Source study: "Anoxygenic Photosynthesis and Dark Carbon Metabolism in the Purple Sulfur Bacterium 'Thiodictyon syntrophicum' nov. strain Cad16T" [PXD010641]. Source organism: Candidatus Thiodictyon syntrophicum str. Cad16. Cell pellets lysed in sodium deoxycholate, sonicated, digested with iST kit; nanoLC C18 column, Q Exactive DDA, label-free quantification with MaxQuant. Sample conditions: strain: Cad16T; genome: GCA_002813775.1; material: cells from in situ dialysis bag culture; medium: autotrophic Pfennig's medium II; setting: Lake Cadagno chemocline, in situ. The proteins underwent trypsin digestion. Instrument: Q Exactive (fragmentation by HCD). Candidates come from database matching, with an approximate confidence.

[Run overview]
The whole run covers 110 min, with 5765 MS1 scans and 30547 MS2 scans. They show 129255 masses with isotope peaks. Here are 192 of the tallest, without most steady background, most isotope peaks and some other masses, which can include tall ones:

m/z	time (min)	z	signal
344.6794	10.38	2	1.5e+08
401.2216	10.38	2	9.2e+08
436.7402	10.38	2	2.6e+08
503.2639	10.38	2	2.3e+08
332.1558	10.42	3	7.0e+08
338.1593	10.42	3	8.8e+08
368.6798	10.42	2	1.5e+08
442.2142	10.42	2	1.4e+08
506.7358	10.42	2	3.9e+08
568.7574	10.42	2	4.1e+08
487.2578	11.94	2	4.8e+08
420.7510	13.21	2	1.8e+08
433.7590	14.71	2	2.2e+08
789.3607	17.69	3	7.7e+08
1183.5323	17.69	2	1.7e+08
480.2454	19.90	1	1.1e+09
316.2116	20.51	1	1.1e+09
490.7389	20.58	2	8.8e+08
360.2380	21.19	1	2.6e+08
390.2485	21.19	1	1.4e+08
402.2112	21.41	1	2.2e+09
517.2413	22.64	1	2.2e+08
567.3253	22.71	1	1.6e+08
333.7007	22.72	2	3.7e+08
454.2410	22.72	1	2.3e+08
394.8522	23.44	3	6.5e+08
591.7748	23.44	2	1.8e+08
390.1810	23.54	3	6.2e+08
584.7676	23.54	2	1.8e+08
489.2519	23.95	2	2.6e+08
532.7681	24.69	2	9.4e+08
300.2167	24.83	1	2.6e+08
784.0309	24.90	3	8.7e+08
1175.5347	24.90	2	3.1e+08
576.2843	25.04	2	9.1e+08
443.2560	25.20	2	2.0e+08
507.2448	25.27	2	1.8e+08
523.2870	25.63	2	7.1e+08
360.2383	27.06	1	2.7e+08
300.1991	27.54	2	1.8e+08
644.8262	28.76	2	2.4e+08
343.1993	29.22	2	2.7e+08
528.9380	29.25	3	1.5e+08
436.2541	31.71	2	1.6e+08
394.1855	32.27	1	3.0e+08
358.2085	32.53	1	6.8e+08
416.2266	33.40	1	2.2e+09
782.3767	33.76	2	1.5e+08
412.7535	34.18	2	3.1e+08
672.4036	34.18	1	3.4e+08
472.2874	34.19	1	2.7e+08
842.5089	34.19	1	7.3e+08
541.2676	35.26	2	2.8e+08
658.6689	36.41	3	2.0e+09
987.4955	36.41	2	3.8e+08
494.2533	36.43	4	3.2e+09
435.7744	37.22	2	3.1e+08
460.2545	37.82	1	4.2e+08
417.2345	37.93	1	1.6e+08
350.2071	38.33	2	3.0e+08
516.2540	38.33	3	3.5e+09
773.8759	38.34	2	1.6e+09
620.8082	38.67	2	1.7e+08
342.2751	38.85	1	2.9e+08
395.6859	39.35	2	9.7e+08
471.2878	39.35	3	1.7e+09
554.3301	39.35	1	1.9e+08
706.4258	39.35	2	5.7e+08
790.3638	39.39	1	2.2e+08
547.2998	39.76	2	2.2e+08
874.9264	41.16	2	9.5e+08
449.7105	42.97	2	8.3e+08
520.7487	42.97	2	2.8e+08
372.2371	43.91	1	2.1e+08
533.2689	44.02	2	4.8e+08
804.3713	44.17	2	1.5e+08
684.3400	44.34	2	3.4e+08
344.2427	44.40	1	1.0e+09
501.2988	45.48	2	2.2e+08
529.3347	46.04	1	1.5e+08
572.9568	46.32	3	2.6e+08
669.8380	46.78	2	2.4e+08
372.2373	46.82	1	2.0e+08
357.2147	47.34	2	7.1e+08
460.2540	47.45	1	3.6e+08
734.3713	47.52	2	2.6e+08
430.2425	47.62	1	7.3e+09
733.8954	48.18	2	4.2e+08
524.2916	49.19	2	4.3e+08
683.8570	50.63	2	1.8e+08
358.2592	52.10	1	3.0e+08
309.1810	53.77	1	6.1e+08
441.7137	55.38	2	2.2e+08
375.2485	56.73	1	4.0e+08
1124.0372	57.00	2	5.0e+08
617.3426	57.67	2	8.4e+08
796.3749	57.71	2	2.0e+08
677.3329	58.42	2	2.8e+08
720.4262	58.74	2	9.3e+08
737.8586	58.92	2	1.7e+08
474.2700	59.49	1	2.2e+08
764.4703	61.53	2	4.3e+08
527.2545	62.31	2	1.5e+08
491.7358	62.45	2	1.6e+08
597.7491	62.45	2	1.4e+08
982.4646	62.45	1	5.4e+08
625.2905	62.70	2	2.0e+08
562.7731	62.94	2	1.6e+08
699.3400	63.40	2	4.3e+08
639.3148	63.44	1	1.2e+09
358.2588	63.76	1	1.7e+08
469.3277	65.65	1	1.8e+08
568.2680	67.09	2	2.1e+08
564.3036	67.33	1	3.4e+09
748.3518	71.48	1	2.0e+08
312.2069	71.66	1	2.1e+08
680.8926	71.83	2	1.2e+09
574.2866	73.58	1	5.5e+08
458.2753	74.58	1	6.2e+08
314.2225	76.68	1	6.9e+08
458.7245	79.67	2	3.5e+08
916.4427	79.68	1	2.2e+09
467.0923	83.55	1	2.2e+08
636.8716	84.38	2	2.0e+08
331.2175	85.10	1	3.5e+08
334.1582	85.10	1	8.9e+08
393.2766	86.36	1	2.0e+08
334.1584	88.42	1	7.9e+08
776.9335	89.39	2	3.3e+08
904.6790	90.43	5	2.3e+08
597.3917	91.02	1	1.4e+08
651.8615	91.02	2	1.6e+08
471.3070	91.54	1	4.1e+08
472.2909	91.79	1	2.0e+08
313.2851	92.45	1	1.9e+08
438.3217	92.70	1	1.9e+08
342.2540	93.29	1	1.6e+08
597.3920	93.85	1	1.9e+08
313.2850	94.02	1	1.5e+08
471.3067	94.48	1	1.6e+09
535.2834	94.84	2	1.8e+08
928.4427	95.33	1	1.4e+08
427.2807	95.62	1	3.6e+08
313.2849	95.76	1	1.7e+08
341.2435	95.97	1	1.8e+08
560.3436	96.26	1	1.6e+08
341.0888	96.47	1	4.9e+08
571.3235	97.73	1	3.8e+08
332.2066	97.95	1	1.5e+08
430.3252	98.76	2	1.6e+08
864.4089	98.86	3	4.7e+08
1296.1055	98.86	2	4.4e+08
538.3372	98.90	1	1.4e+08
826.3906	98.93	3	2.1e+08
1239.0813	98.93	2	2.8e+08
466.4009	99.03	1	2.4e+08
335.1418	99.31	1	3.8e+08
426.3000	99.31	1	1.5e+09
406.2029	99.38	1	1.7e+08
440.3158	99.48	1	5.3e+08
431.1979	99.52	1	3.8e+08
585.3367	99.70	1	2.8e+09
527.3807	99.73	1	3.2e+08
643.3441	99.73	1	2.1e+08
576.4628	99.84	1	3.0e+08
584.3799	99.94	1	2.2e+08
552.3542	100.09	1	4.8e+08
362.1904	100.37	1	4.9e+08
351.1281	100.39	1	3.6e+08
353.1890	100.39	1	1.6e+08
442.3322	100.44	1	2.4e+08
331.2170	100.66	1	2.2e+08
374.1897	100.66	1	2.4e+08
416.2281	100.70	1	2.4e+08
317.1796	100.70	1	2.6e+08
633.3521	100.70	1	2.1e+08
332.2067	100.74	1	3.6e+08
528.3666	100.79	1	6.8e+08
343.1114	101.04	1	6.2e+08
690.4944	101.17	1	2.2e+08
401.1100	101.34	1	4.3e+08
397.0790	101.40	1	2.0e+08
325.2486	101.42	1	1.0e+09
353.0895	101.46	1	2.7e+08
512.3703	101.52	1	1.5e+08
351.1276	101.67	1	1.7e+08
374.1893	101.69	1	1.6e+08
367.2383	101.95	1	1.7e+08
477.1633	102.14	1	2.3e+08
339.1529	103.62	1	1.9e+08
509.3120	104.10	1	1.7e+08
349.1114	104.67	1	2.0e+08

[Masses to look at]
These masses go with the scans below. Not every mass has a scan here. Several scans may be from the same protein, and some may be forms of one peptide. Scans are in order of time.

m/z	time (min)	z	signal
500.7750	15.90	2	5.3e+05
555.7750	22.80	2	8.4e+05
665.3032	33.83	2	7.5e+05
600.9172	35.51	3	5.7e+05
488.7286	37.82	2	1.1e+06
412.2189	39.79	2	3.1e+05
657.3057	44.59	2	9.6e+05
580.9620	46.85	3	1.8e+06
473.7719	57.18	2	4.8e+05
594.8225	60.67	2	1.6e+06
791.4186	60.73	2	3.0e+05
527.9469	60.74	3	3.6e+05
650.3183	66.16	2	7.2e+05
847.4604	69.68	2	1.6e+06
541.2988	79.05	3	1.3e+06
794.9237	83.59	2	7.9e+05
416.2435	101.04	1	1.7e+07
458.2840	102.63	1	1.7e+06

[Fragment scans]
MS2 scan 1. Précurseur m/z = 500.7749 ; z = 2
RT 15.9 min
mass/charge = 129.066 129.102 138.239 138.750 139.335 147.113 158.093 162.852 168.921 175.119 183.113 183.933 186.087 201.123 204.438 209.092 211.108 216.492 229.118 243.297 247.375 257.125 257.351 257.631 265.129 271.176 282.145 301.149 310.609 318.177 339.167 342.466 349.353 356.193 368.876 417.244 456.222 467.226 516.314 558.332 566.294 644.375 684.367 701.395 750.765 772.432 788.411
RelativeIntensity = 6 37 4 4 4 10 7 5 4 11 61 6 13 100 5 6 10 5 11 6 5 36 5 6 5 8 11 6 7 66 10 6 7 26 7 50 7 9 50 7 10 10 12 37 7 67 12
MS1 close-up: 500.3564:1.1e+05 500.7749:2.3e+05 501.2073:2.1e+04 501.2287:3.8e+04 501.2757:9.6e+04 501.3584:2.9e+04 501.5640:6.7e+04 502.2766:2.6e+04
Fragment matches:
- y1, 147.113
- y3, 318.177
- y4, 417.244
- y5, 516.314
- y6, 644.375
- y7, 701.395
- y8, 772.432
- b2, 229.118
- y1-H2O, 129.102
- y3-NH3, 301.149
- y7-NH3, 684.367
- b2-H2O, 211.108
- b3-H2O, 282.145
- b4-H2O, 339.167
- b5-H2O, 467.226
- b6-H2O, 566.294
- a2, 201.123
- AG internal, 129.066
- GQ-CO internal, 158.093
- GQ internal, 186.087
- AGQ internal, 257.125
- VAGQ internal, 356.193
Assignment: EVAGQVVGNK (firm, 99%)
From: General stress protein CsbD (THSYN_03965, A0A2K8U3S3, Candidatus Thiodictyon)

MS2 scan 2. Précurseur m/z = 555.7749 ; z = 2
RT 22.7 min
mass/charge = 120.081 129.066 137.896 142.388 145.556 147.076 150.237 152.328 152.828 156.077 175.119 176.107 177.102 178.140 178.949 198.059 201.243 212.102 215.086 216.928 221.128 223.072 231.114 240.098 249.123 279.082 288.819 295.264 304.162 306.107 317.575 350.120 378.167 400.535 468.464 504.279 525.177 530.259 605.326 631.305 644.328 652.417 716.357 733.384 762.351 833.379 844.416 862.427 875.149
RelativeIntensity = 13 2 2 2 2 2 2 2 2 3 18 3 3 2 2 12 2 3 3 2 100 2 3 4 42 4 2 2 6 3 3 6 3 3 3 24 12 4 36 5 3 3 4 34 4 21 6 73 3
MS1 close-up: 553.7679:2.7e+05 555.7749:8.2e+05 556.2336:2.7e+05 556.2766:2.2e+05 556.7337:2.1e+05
Fragment matches:
- y1, 175.119
- y2, 304.162
- y4, 504.279
- y5, 605.326
- y6, 733.384
- y7, 862.427
- b2, 249.123
- b3, 378.167
- y6-NH3, 716.357
- y7-H2O, 844.416
- b2-H2O, 231.114
- a2, 221.128
- imm F, 120.081
Assignment: TFEQTTVER (firm, 99%)
From: Ornithine carbamoyltransferase (THSYN_06105, A0A2K8U4P7, Candidatus Thiodictyon)
Probably co-isolated: M[Oxidation]MAMTPEER [z=2] - b2 279.082, b3 350.120, y4 530.259, y5 631.305, y6 762.351, y7 833.379

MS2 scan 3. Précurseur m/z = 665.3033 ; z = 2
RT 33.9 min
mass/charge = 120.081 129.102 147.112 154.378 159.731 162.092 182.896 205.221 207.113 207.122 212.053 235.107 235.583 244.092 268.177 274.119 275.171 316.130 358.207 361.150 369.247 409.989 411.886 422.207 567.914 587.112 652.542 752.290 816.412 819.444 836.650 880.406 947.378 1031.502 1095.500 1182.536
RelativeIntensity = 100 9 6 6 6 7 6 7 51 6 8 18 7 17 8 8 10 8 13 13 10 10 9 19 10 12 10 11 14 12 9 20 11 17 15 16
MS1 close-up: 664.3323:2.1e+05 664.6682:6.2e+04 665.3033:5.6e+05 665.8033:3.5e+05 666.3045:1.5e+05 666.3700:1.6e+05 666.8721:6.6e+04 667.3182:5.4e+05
Fragment matches:
- y1, 147.112
- y3, 275.171
- y4, 422.207
- y8, 880.406
- y11, 1095.500
- y12, 1182.536
- b2, 235.107
- y1-H2O, 129.102
- y4-CH4SO, 358.207
- y8-CH4SO, 816.412
- y11-CH4SO, 1031.502
- b3-H2O, 274.119
- b4-H2O, 361.150
- a2, 207.113
- imm F, 120.081
Assignment: FSGSATDELM[Oxidation]AGK (firm, 99%)
From: Heme-binding protein (THSYN_27615, A0A2K8UFJ9, Candidatus Thiodictyon)

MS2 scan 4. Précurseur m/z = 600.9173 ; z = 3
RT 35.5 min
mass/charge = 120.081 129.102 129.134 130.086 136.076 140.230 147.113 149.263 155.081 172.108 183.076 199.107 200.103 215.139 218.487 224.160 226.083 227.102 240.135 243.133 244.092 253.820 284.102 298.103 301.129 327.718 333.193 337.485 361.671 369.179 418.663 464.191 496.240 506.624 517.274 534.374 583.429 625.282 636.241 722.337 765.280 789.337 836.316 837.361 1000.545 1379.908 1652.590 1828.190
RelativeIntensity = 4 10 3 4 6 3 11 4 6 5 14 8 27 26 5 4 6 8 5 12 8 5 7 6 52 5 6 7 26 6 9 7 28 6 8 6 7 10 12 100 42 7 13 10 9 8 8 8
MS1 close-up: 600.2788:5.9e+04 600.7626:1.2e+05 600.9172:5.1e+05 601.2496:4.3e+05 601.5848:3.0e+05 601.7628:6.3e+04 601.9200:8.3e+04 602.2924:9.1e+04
Fragment matches:
- y1, 147.113
- y4, 496.240
- y5, 625.282
- y6, 722.337
- y6++, 361.671
- y7, 837.361
- b2, 301.129
- b3, 464.191
- b5, 636.241
- b6, 765.280
- b7, 836.316
- b7++, 418.663
- y1-H2O, 129.102
- y1-NH3, 130.086
- AQ-CO internal, 172.108
- PE-CO internal, 199.107
- AQ internal, 200.103
- PE internal, 227.102
- QD internal, 244.092
- imm F, 120.081
- imm Y, 136.076
Assignment: YHYGDEAQDPESFDK (firm, 99%)
From: Acetyltransferase (THSYN_08990, A0A2K8U679, Candidatus Thiodictyon)

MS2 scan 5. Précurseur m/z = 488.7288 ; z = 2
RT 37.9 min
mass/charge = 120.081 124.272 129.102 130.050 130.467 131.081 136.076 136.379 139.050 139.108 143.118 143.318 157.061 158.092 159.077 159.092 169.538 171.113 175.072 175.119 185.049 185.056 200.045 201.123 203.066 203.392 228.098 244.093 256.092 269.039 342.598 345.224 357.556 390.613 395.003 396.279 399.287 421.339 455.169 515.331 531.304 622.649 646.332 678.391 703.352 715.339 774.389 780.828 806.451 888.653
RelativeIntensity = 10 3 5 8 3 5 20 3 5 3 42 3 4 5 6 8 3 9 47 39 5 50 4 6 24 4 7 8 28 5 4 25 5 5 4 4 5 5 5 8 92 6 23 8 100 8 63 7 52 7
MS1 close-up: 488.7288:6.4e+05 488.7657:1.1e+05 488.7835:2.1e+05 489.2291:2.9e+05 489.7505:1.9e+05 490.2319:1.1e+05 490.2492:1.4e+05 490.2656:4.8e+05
Fragment matches:
- y1, 175.119
- y3, 345.224
- y4, 531.304
- y5, 646.332
- y6, 703.352
- y7, 774.389
- b2, 203.066
- y1-NH3, 158.092
- b2-H2O, 185.056
- b3-H2O, 256.092
- a2, 175.072
- SA-CO internal, 131.081
- AV-CO internal, 143.118
- SA internal, 159.077
- AV internal, 171.113
- AGD internal, 244.093
- imm W, 159.092
Assignment: DSAGDWAVR (firm, 99%)
From: Heme-binding protein (THSYN_27615, A0A2K8UFJ9, Candidatus Thiodictyon)

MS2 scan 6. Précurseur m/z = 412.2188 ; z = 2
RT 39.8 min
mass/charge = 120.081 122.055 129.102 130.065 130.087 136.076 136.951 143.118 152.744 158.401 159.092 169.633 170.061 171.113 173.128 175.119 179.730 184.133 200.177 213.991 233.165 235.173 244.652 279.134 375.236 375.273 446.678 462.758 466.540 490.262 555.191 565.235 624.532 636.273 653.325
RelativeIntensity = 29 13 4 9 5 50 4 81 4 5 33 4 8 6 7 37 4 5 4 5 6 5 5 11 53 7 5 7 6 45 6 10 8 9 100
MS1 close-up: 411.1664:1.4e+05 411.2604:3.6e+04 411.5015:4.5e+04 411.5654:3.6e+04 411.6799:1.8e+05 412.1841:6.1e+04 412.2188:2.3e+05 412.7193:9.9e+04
Fragment matches:
- y1, 175.119
- y3, 375.236
- y4, 490.262
- y5, 653.325
- b2, 171.113
- a2, 143.118
- imm Y, 136.076
Assignment: GIYDSLR (good, 95%)
From: ABC transporter substrate-binding protein (THSYN_31210, A0A2K8UIJ4, Candidatus Thiodictyon)

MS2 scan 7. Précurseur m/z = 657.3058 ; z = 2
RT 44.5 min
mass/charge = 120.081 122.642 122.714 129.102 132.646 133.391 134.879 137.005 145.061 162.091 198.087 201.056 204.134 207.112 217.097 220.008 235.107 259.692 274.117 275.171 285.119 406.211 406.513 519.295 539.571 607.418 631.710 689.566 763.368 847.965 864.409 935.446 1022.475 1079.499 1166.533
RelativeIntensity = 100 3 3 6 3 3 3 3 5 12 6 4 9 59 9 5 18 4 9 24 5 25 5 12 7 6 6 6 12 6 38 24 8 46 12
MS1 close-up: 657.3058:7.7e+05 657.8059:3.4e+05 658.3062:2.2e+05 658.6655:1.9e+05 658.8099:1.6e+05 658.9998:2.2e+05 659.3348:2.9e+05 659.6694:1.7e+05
Against scan 3, this peptide measures about 16.00 Da lighter. The peaks in common include that scan's b2 and y3. Shifted by that mass: scan 3's y4 to 406.211, y8 to 864.409, y11 to 1079.499, y12 to 1166.533.
Fragment matches:
- y2, 204.134
- y3, 275.171
- y4, 406.211
- y5, 519.295
- y7, 763.368
- y8, 864.409
- y9, 935.446
- y10, 1022.475
- y11, 1079.499
- y12, 1166.533
- b2, 235.107
- y1-H2O, 129.102
- b2-H2O, 217.097
- b3-H2O, 274.117
- a2, 207.112
- SG internal, 145.061
- imm F, 120.081
Assignment: FSGSATDELMAGK (firm, 99%)
From: Heme-binding protein (THSYN_27615, A0A2K8UFJ9, Candidatus Thiodictyon)

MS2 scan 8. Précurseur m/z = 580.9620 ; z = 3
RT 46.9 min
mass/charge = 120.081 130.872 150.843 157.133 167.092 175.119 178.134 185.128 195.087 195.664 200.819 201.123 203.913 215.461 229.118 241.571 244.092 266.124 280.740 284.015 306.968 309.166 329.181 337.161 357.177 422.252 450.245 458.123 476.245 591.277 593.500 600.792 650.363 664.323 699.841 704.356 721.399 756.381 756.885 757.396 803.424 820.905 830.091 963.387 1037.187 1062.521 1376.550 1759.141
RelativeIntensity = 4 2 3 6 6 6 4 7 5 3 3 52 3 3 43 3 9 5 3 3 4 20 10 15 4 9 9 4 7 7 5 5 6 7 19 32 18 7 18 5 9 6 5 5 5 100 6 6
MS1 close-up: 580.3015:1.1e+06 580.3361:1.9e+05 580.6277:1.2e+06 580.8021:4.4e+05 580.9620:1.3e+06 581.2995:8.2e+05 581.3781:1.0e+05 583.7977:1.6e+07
Fragment matches: no ion series assigned
Assignment: unidentified

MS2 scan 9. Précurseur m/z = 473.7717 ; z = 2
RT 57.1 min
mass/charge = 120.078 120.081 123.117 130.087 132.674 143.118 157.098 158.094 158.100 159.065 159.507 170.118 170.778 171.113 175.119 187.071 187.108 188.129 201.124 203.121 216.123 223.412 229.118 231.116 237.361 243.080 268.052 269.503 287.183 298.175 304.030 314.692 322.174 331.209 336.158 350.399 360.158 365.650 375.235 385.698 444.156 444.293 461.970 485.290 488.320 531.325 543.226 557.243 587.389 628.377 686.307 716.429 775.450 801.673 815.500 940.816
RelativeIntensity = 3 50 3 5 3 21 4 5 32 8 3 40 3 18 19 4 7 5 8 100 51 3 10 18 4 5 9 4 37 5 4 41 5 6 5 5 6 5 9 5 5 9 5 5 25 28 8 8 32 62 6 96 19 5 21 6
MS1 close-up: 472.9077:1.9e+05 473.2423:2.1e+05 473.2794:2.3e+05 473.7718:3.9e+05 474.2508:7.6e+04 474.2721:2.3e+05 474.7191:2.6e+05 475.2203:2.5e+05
Fragment matches:
- y1, 175.119
- y3, 375.235
- y4, 488.320
- y5, 587.389
- y6, 716.429
- y7, 815.500
- b2, 231.116
- b3, 360.158
- y1-NH3, 158.094
- a2, 203.121
Assignment: MVEVLSLR (firm, 99%)
From: Acetyltransferase (THSYN_08990, A0A2K8U679, Candidatus Thiodictyon)

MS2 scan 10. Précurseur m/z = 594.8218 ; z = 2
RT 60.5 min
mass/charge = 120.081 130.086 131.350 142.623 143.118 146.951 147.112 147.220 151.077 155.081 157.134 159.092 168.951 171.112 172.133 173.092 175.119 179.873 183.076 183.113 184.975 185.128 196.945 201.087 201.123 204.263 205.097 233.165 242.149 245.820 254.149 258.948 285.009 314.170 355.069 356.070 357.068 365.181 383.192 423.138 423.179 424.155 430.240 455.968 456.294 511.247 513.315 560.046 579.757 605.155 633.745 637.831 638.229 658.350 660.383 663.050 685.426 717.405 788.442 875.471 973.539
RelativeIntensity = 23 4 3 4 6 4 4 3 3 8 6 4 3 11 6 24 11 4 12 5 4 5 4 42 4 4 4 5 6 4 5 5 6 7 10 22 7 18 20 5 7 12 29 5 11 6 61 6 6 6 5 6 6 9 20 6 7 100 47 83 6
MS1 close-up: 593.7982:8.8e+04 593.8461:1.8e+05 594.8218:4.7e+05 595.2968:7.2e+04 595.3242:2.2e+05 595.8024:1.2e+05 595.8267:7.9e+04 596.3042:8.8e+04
Fragment matches:
- y1, 175.119
- y4, 456.294
- y5, 513.315
- y6, 660.383
- y7, 717.405
- y8, 788.442
- y9, 875.471
- b2, 201.087
- b3, 314.170
- b2-H2O, 183.076
- b4-H2O, 383.192
- b6-H2O, 511.247
- a2, 173.092
- GP internal, 155.081
- AL-CO internal, 157.134
- LS-H2O internal, 183.113
- AL internal, 185.128
- LS internal, 201.123
- GF internal, 205.097
- imm F, 120.081
Assignment: EALSAGFGPLAR (firm, 99%)
From: Heme-binding protein (THSYN_27615, A0A2K8UFJ9, Candidatus Thiodictyon)

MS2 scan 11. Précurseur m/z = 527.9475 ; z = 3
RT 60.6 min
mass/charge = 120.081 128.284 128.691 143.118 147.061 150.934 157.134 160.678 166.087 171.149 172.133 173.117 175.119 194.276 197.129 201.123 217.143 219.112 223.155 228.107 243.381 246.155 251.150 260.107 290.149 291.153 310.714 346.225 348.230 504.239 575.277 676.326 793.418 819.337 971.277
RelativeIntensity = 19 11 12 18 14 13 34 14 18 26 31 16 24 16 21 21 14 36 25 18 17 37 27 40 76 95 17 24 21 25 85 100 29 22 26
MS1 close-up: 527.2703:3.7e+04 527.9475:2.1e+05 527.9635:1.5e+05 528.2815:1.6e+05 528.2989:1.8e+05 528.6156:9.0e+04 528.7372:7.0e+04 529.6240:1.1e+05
Fragment matches:
- y1, 175.119
- y2, 246.155
- y4, 504.239
- y5, 575.277
- y6, 676.326
- b2, 251.150
- b7, 793.418
- b3-H2O, 346.225
- a2, 223.155
Assignment: HLLSLNDLTAEEAR (firm, 99%)
From: Ornithine carbamoyltransferase (THSYN_06105, A0A2K8U4P7, Candidatus Thiodictyon)

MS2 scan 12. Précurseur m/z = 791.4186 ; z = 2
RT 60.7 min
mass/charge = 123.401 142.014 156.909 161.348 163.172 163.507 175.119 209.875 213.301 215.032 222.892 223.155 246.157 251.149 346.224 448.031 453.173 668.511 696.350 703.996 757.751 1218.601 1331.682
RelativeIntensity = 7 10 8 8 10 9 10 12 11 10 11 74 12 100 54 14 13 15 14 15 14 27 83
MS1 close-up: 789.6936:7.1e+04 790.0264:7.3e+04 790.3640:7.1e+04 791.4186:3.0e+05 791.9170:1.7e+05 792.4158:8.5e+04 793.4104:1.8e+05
Same neutral mass as scan 11, at another charge and at about the same time. Recurring here: that scan's b2, y1 and y2.
Fragment matches:
- y1, 175.119
- y2, 246.157
- y11, 1218.601
- y12, 1331.682
- b2, 251.149
- b3-H2O, 346.224
- a2, 223.155
Assignment: HLLSLNDLTAEEAR (good, 90%)
From: Ornithine carbamoyltransferase (THSYN_06105, A0A2K8U4P7, Candidatus Thiodictyon)

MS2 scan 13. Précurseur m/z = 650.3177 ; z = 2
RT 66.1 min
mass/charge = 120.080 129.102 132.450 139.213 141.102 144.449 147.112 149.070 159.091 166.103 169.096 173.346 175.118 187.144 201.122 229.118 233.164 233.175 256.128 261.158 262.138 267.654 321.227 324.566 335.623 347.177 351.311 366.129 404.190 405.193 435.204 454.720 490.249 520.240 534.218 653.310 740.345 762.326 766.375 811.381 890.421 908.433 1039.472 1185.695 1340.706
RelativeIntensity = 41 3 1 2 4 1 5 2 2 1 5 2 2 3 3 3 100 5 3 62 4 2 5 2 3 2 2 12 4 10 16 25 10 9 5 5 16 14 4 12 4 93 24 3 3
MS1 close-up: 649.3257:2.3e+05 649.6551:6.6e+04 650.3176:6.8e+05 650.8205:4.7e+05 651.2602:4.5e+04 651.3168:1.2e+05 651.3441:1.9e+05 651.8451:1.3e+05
Fragment matches:
- y1, 147.112
- y2, 262.138
- y4, 490.249
- y5, 653.310
- y6, 740.345
- y7, 811.381
- y8, 908.433
- y8++, 454.720
- y9, 1039.472
- y9++, 520.240
- b2, 261.158
- y1-H2O, 129.102
- y8-H2O, 890.421
- a2, 233.164
- PA-CO internal, 141.102
- PA internal, 169.096
- DL-CO internal, 201.122
- DL internal, 229.118
- PAS internal, 256.128
- SYD internal, 366.129
- PASYD internal, 534.218
- imm F, 120.080
Assignment: FIMPASYDLDK (firm, 99%)
From: Heme-binding protein (THSYN_27615, A0A2K8UFJ9, Candidatus Thiodictyon)

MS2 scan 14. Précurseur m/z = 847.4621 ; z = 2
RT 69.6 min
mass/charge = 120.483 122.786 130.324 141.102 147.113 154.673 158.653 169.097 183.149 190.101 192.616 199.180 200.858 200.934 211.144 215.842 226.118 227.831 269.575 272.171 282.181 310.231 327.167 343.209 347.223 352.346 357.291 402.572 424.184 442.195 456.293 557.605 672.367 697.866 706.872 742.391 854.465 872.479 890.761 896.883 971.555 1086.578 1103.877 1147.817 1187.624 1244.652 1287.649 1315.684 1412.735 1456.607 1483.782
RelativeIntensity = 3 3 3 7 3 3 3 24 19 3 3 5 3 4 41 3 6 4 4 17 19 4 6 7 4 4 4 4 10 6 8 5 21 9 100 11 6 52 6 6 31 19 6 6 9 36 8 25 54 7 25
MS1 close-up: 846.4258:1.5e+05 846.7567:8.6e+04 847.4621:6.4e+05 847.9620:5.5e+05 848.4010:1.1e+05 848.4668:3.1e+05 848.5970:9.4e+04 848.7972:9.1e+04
Fragment matches:
- y2, 272.171
- y3, 343.209
- y4, 456.293
- y6, 672.367
- y8, 872.479
- y9, 971.555
- y10, 1086.578
- y11, 1187.624
- y12, 1244.652
- y13, 1315.684
- y14, 1412.735
- y14++, 706.872
- y15, 1483.782
- y15++, 742.391
- b2, 211.144
- b3, 282.181
- y8-H2O, 854.465
- y14-H2O++, 697.866
- a2, 183.149
- PA-CO internal, 141.102
- PA internal, 169.097
- PAG internal, 226.118
- PAGT internal, 327.167
- PAGTD internal, 442.195
Assignment: LPAPAGTDVSLSEIAPR (firm, 99%)
From: Heme-binding protein (THSYN_27615, A0A2K8UFJ9, Candidatus Thiodictyon)

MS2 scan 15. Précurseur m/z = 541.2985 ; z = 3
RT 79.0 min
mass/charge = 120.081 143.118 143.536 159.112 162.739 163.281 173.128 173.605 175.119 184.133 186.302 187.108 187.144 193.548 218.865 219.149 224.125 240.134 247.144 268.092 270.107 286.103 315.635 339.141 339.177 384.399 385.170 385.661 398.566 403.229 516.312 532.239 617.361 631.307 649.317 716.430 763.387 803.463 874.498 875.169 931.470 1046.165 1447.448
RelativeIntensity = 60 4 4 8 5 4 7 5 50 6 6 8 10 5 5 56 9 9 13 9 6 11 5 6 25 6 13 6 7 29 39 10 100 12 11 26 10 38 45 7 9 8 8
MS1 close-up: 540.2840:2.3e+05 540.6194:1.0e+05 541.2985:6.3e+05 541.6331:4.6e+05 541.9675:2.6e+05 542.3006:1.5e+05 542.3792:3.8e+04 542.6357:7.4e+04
Fragment matches: no ion series assigned
Assignment: none found

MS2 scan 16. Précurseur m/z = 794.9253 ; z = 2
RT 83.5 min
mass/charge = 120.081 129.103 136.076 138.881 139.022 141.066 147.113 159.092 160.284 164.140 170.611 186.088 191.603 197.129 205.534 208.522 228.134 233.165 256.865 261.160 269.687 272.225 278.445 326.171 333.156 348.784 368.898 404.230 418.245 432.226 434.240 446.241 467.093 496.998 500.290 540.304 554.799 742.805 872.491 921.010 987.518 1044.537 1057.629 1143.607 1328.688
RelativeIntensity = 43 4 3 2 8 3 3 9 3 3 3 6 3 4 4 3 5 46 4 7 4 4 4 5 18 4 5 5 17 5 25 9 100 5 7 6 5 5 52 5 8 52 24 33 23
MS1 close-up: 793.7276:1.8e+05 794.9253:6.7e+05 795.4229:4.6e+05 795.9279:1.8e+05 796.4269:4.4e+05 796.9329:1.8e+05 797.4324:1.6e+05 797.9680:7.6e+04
Fragment matches:
- y1, 147.113
- y3, 434.240
- y7, 872.491
- y8, 987.518
- y9, 1044.537
- y10, 1143.607
- y13, 1328.688
- b2, 261.160
- b5, 446.241
- y1-H2O, 129.103
- a2, 233.165
- a5, 418.245
- GGA internal, 186.088
- PV internal, 197.129
- LGG internal, 228.134
- PVE internal, 326.171
- PVEIT internal, 540.304
- imm F, 120.081
- imm W, 159.092
Assignment: FLGGAVGDPVEITWK (firm, 99%)
From: Thiosulfate oxidation carrier complex protein SoxZ (THSYN_09005, A0A2K8U6A4, Candidatus Thiodictyon)

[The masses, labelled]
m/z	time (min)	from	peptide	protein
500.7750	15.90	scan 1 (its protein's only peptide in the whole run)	EVAGQVVGNK	General stress protein CsbD (A0A2K8U3S3) (rests on one peptide)
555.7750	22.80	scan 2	TFEQTTVER	Ornithine carbamoyltransferase (A0A2K8U4P7)
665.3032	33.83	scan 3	FSGSATDELM[Oxidation]AGK	Heme-binding protein (A0A2K8UFJ9)
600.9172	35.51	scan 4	YHYGDEAQDPESFDK	Acetyltransferase (A0A2K8U679)
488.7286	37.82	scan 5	DSAGDWAVR	Heme-binding protein (A0A2K8UFJ9)
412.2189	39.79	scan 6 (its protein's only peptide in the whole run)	GIYDSLR	ABC transporter substrate-binding protein (A0A2K8UIJ4) (rests on one peptide)
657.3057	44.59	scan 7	FSGSATDELMAGK	Heme-binding protein (A0A2K8UFJ9)
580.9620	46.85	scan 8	unknown	-
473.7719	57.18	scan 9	MVEVLSLR	Acetyltransferase (A0A2K8U679)
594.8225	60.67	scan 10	EALSAGFGPLAR	Heme-binding protein (A0A2K8UFJ9)
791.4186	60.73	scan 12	HLLSLNDLTAEEAR	Ornithine carbamoyltransferase (A0A2K8U4P7)
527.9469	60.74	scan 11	HLLSLNDLTAEEAR	Ornithine carbamoyltransferase (A0A2K8U4P7)
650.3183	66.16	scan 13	FIMPASYDLDK	Heme-binding protein (A0A2K8UFJ9)
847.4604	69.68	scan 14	LPAPAGTDVSLSEIAPR	Heme-binding protein (A0A2K8UFJ9)
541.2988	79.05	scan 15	unknown	-
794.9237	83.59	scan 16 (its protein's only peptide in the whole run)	FLGGAVGDPVEITWK	Thiosulfate oxidation carrier complex protein SoxZ (A0A2K8U6A4) (rests on one peptide)
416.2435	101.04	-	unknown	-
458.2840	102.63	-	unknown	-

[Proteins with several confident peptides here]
- Scans 2, 11 and 12: 2 peptides of Ornithine carbamoyltransferase (THSYN_06105, A0A2K8U4P7, Candidatus Thiodictyon). These scans cover residues 7-20 and 107-115 of its 305 residues.
- Scans 3, 5, 7, 10, 13 and 14: 5 peptides of Heme-binding protein (THSYN_27615, A0A2K8UFJ9, Candidatus Thiodictyon). These scans cover residues 64-75, 112-148 and 155-167 of its 227 residues.
- Scans 4 and 9: 2 peptides of Acetyltransferase (THSYN_08990, A0A2K8U679, Candidatus Thiodictyon). These scans cover residues 11-18 and 32-46 of its 79 residues.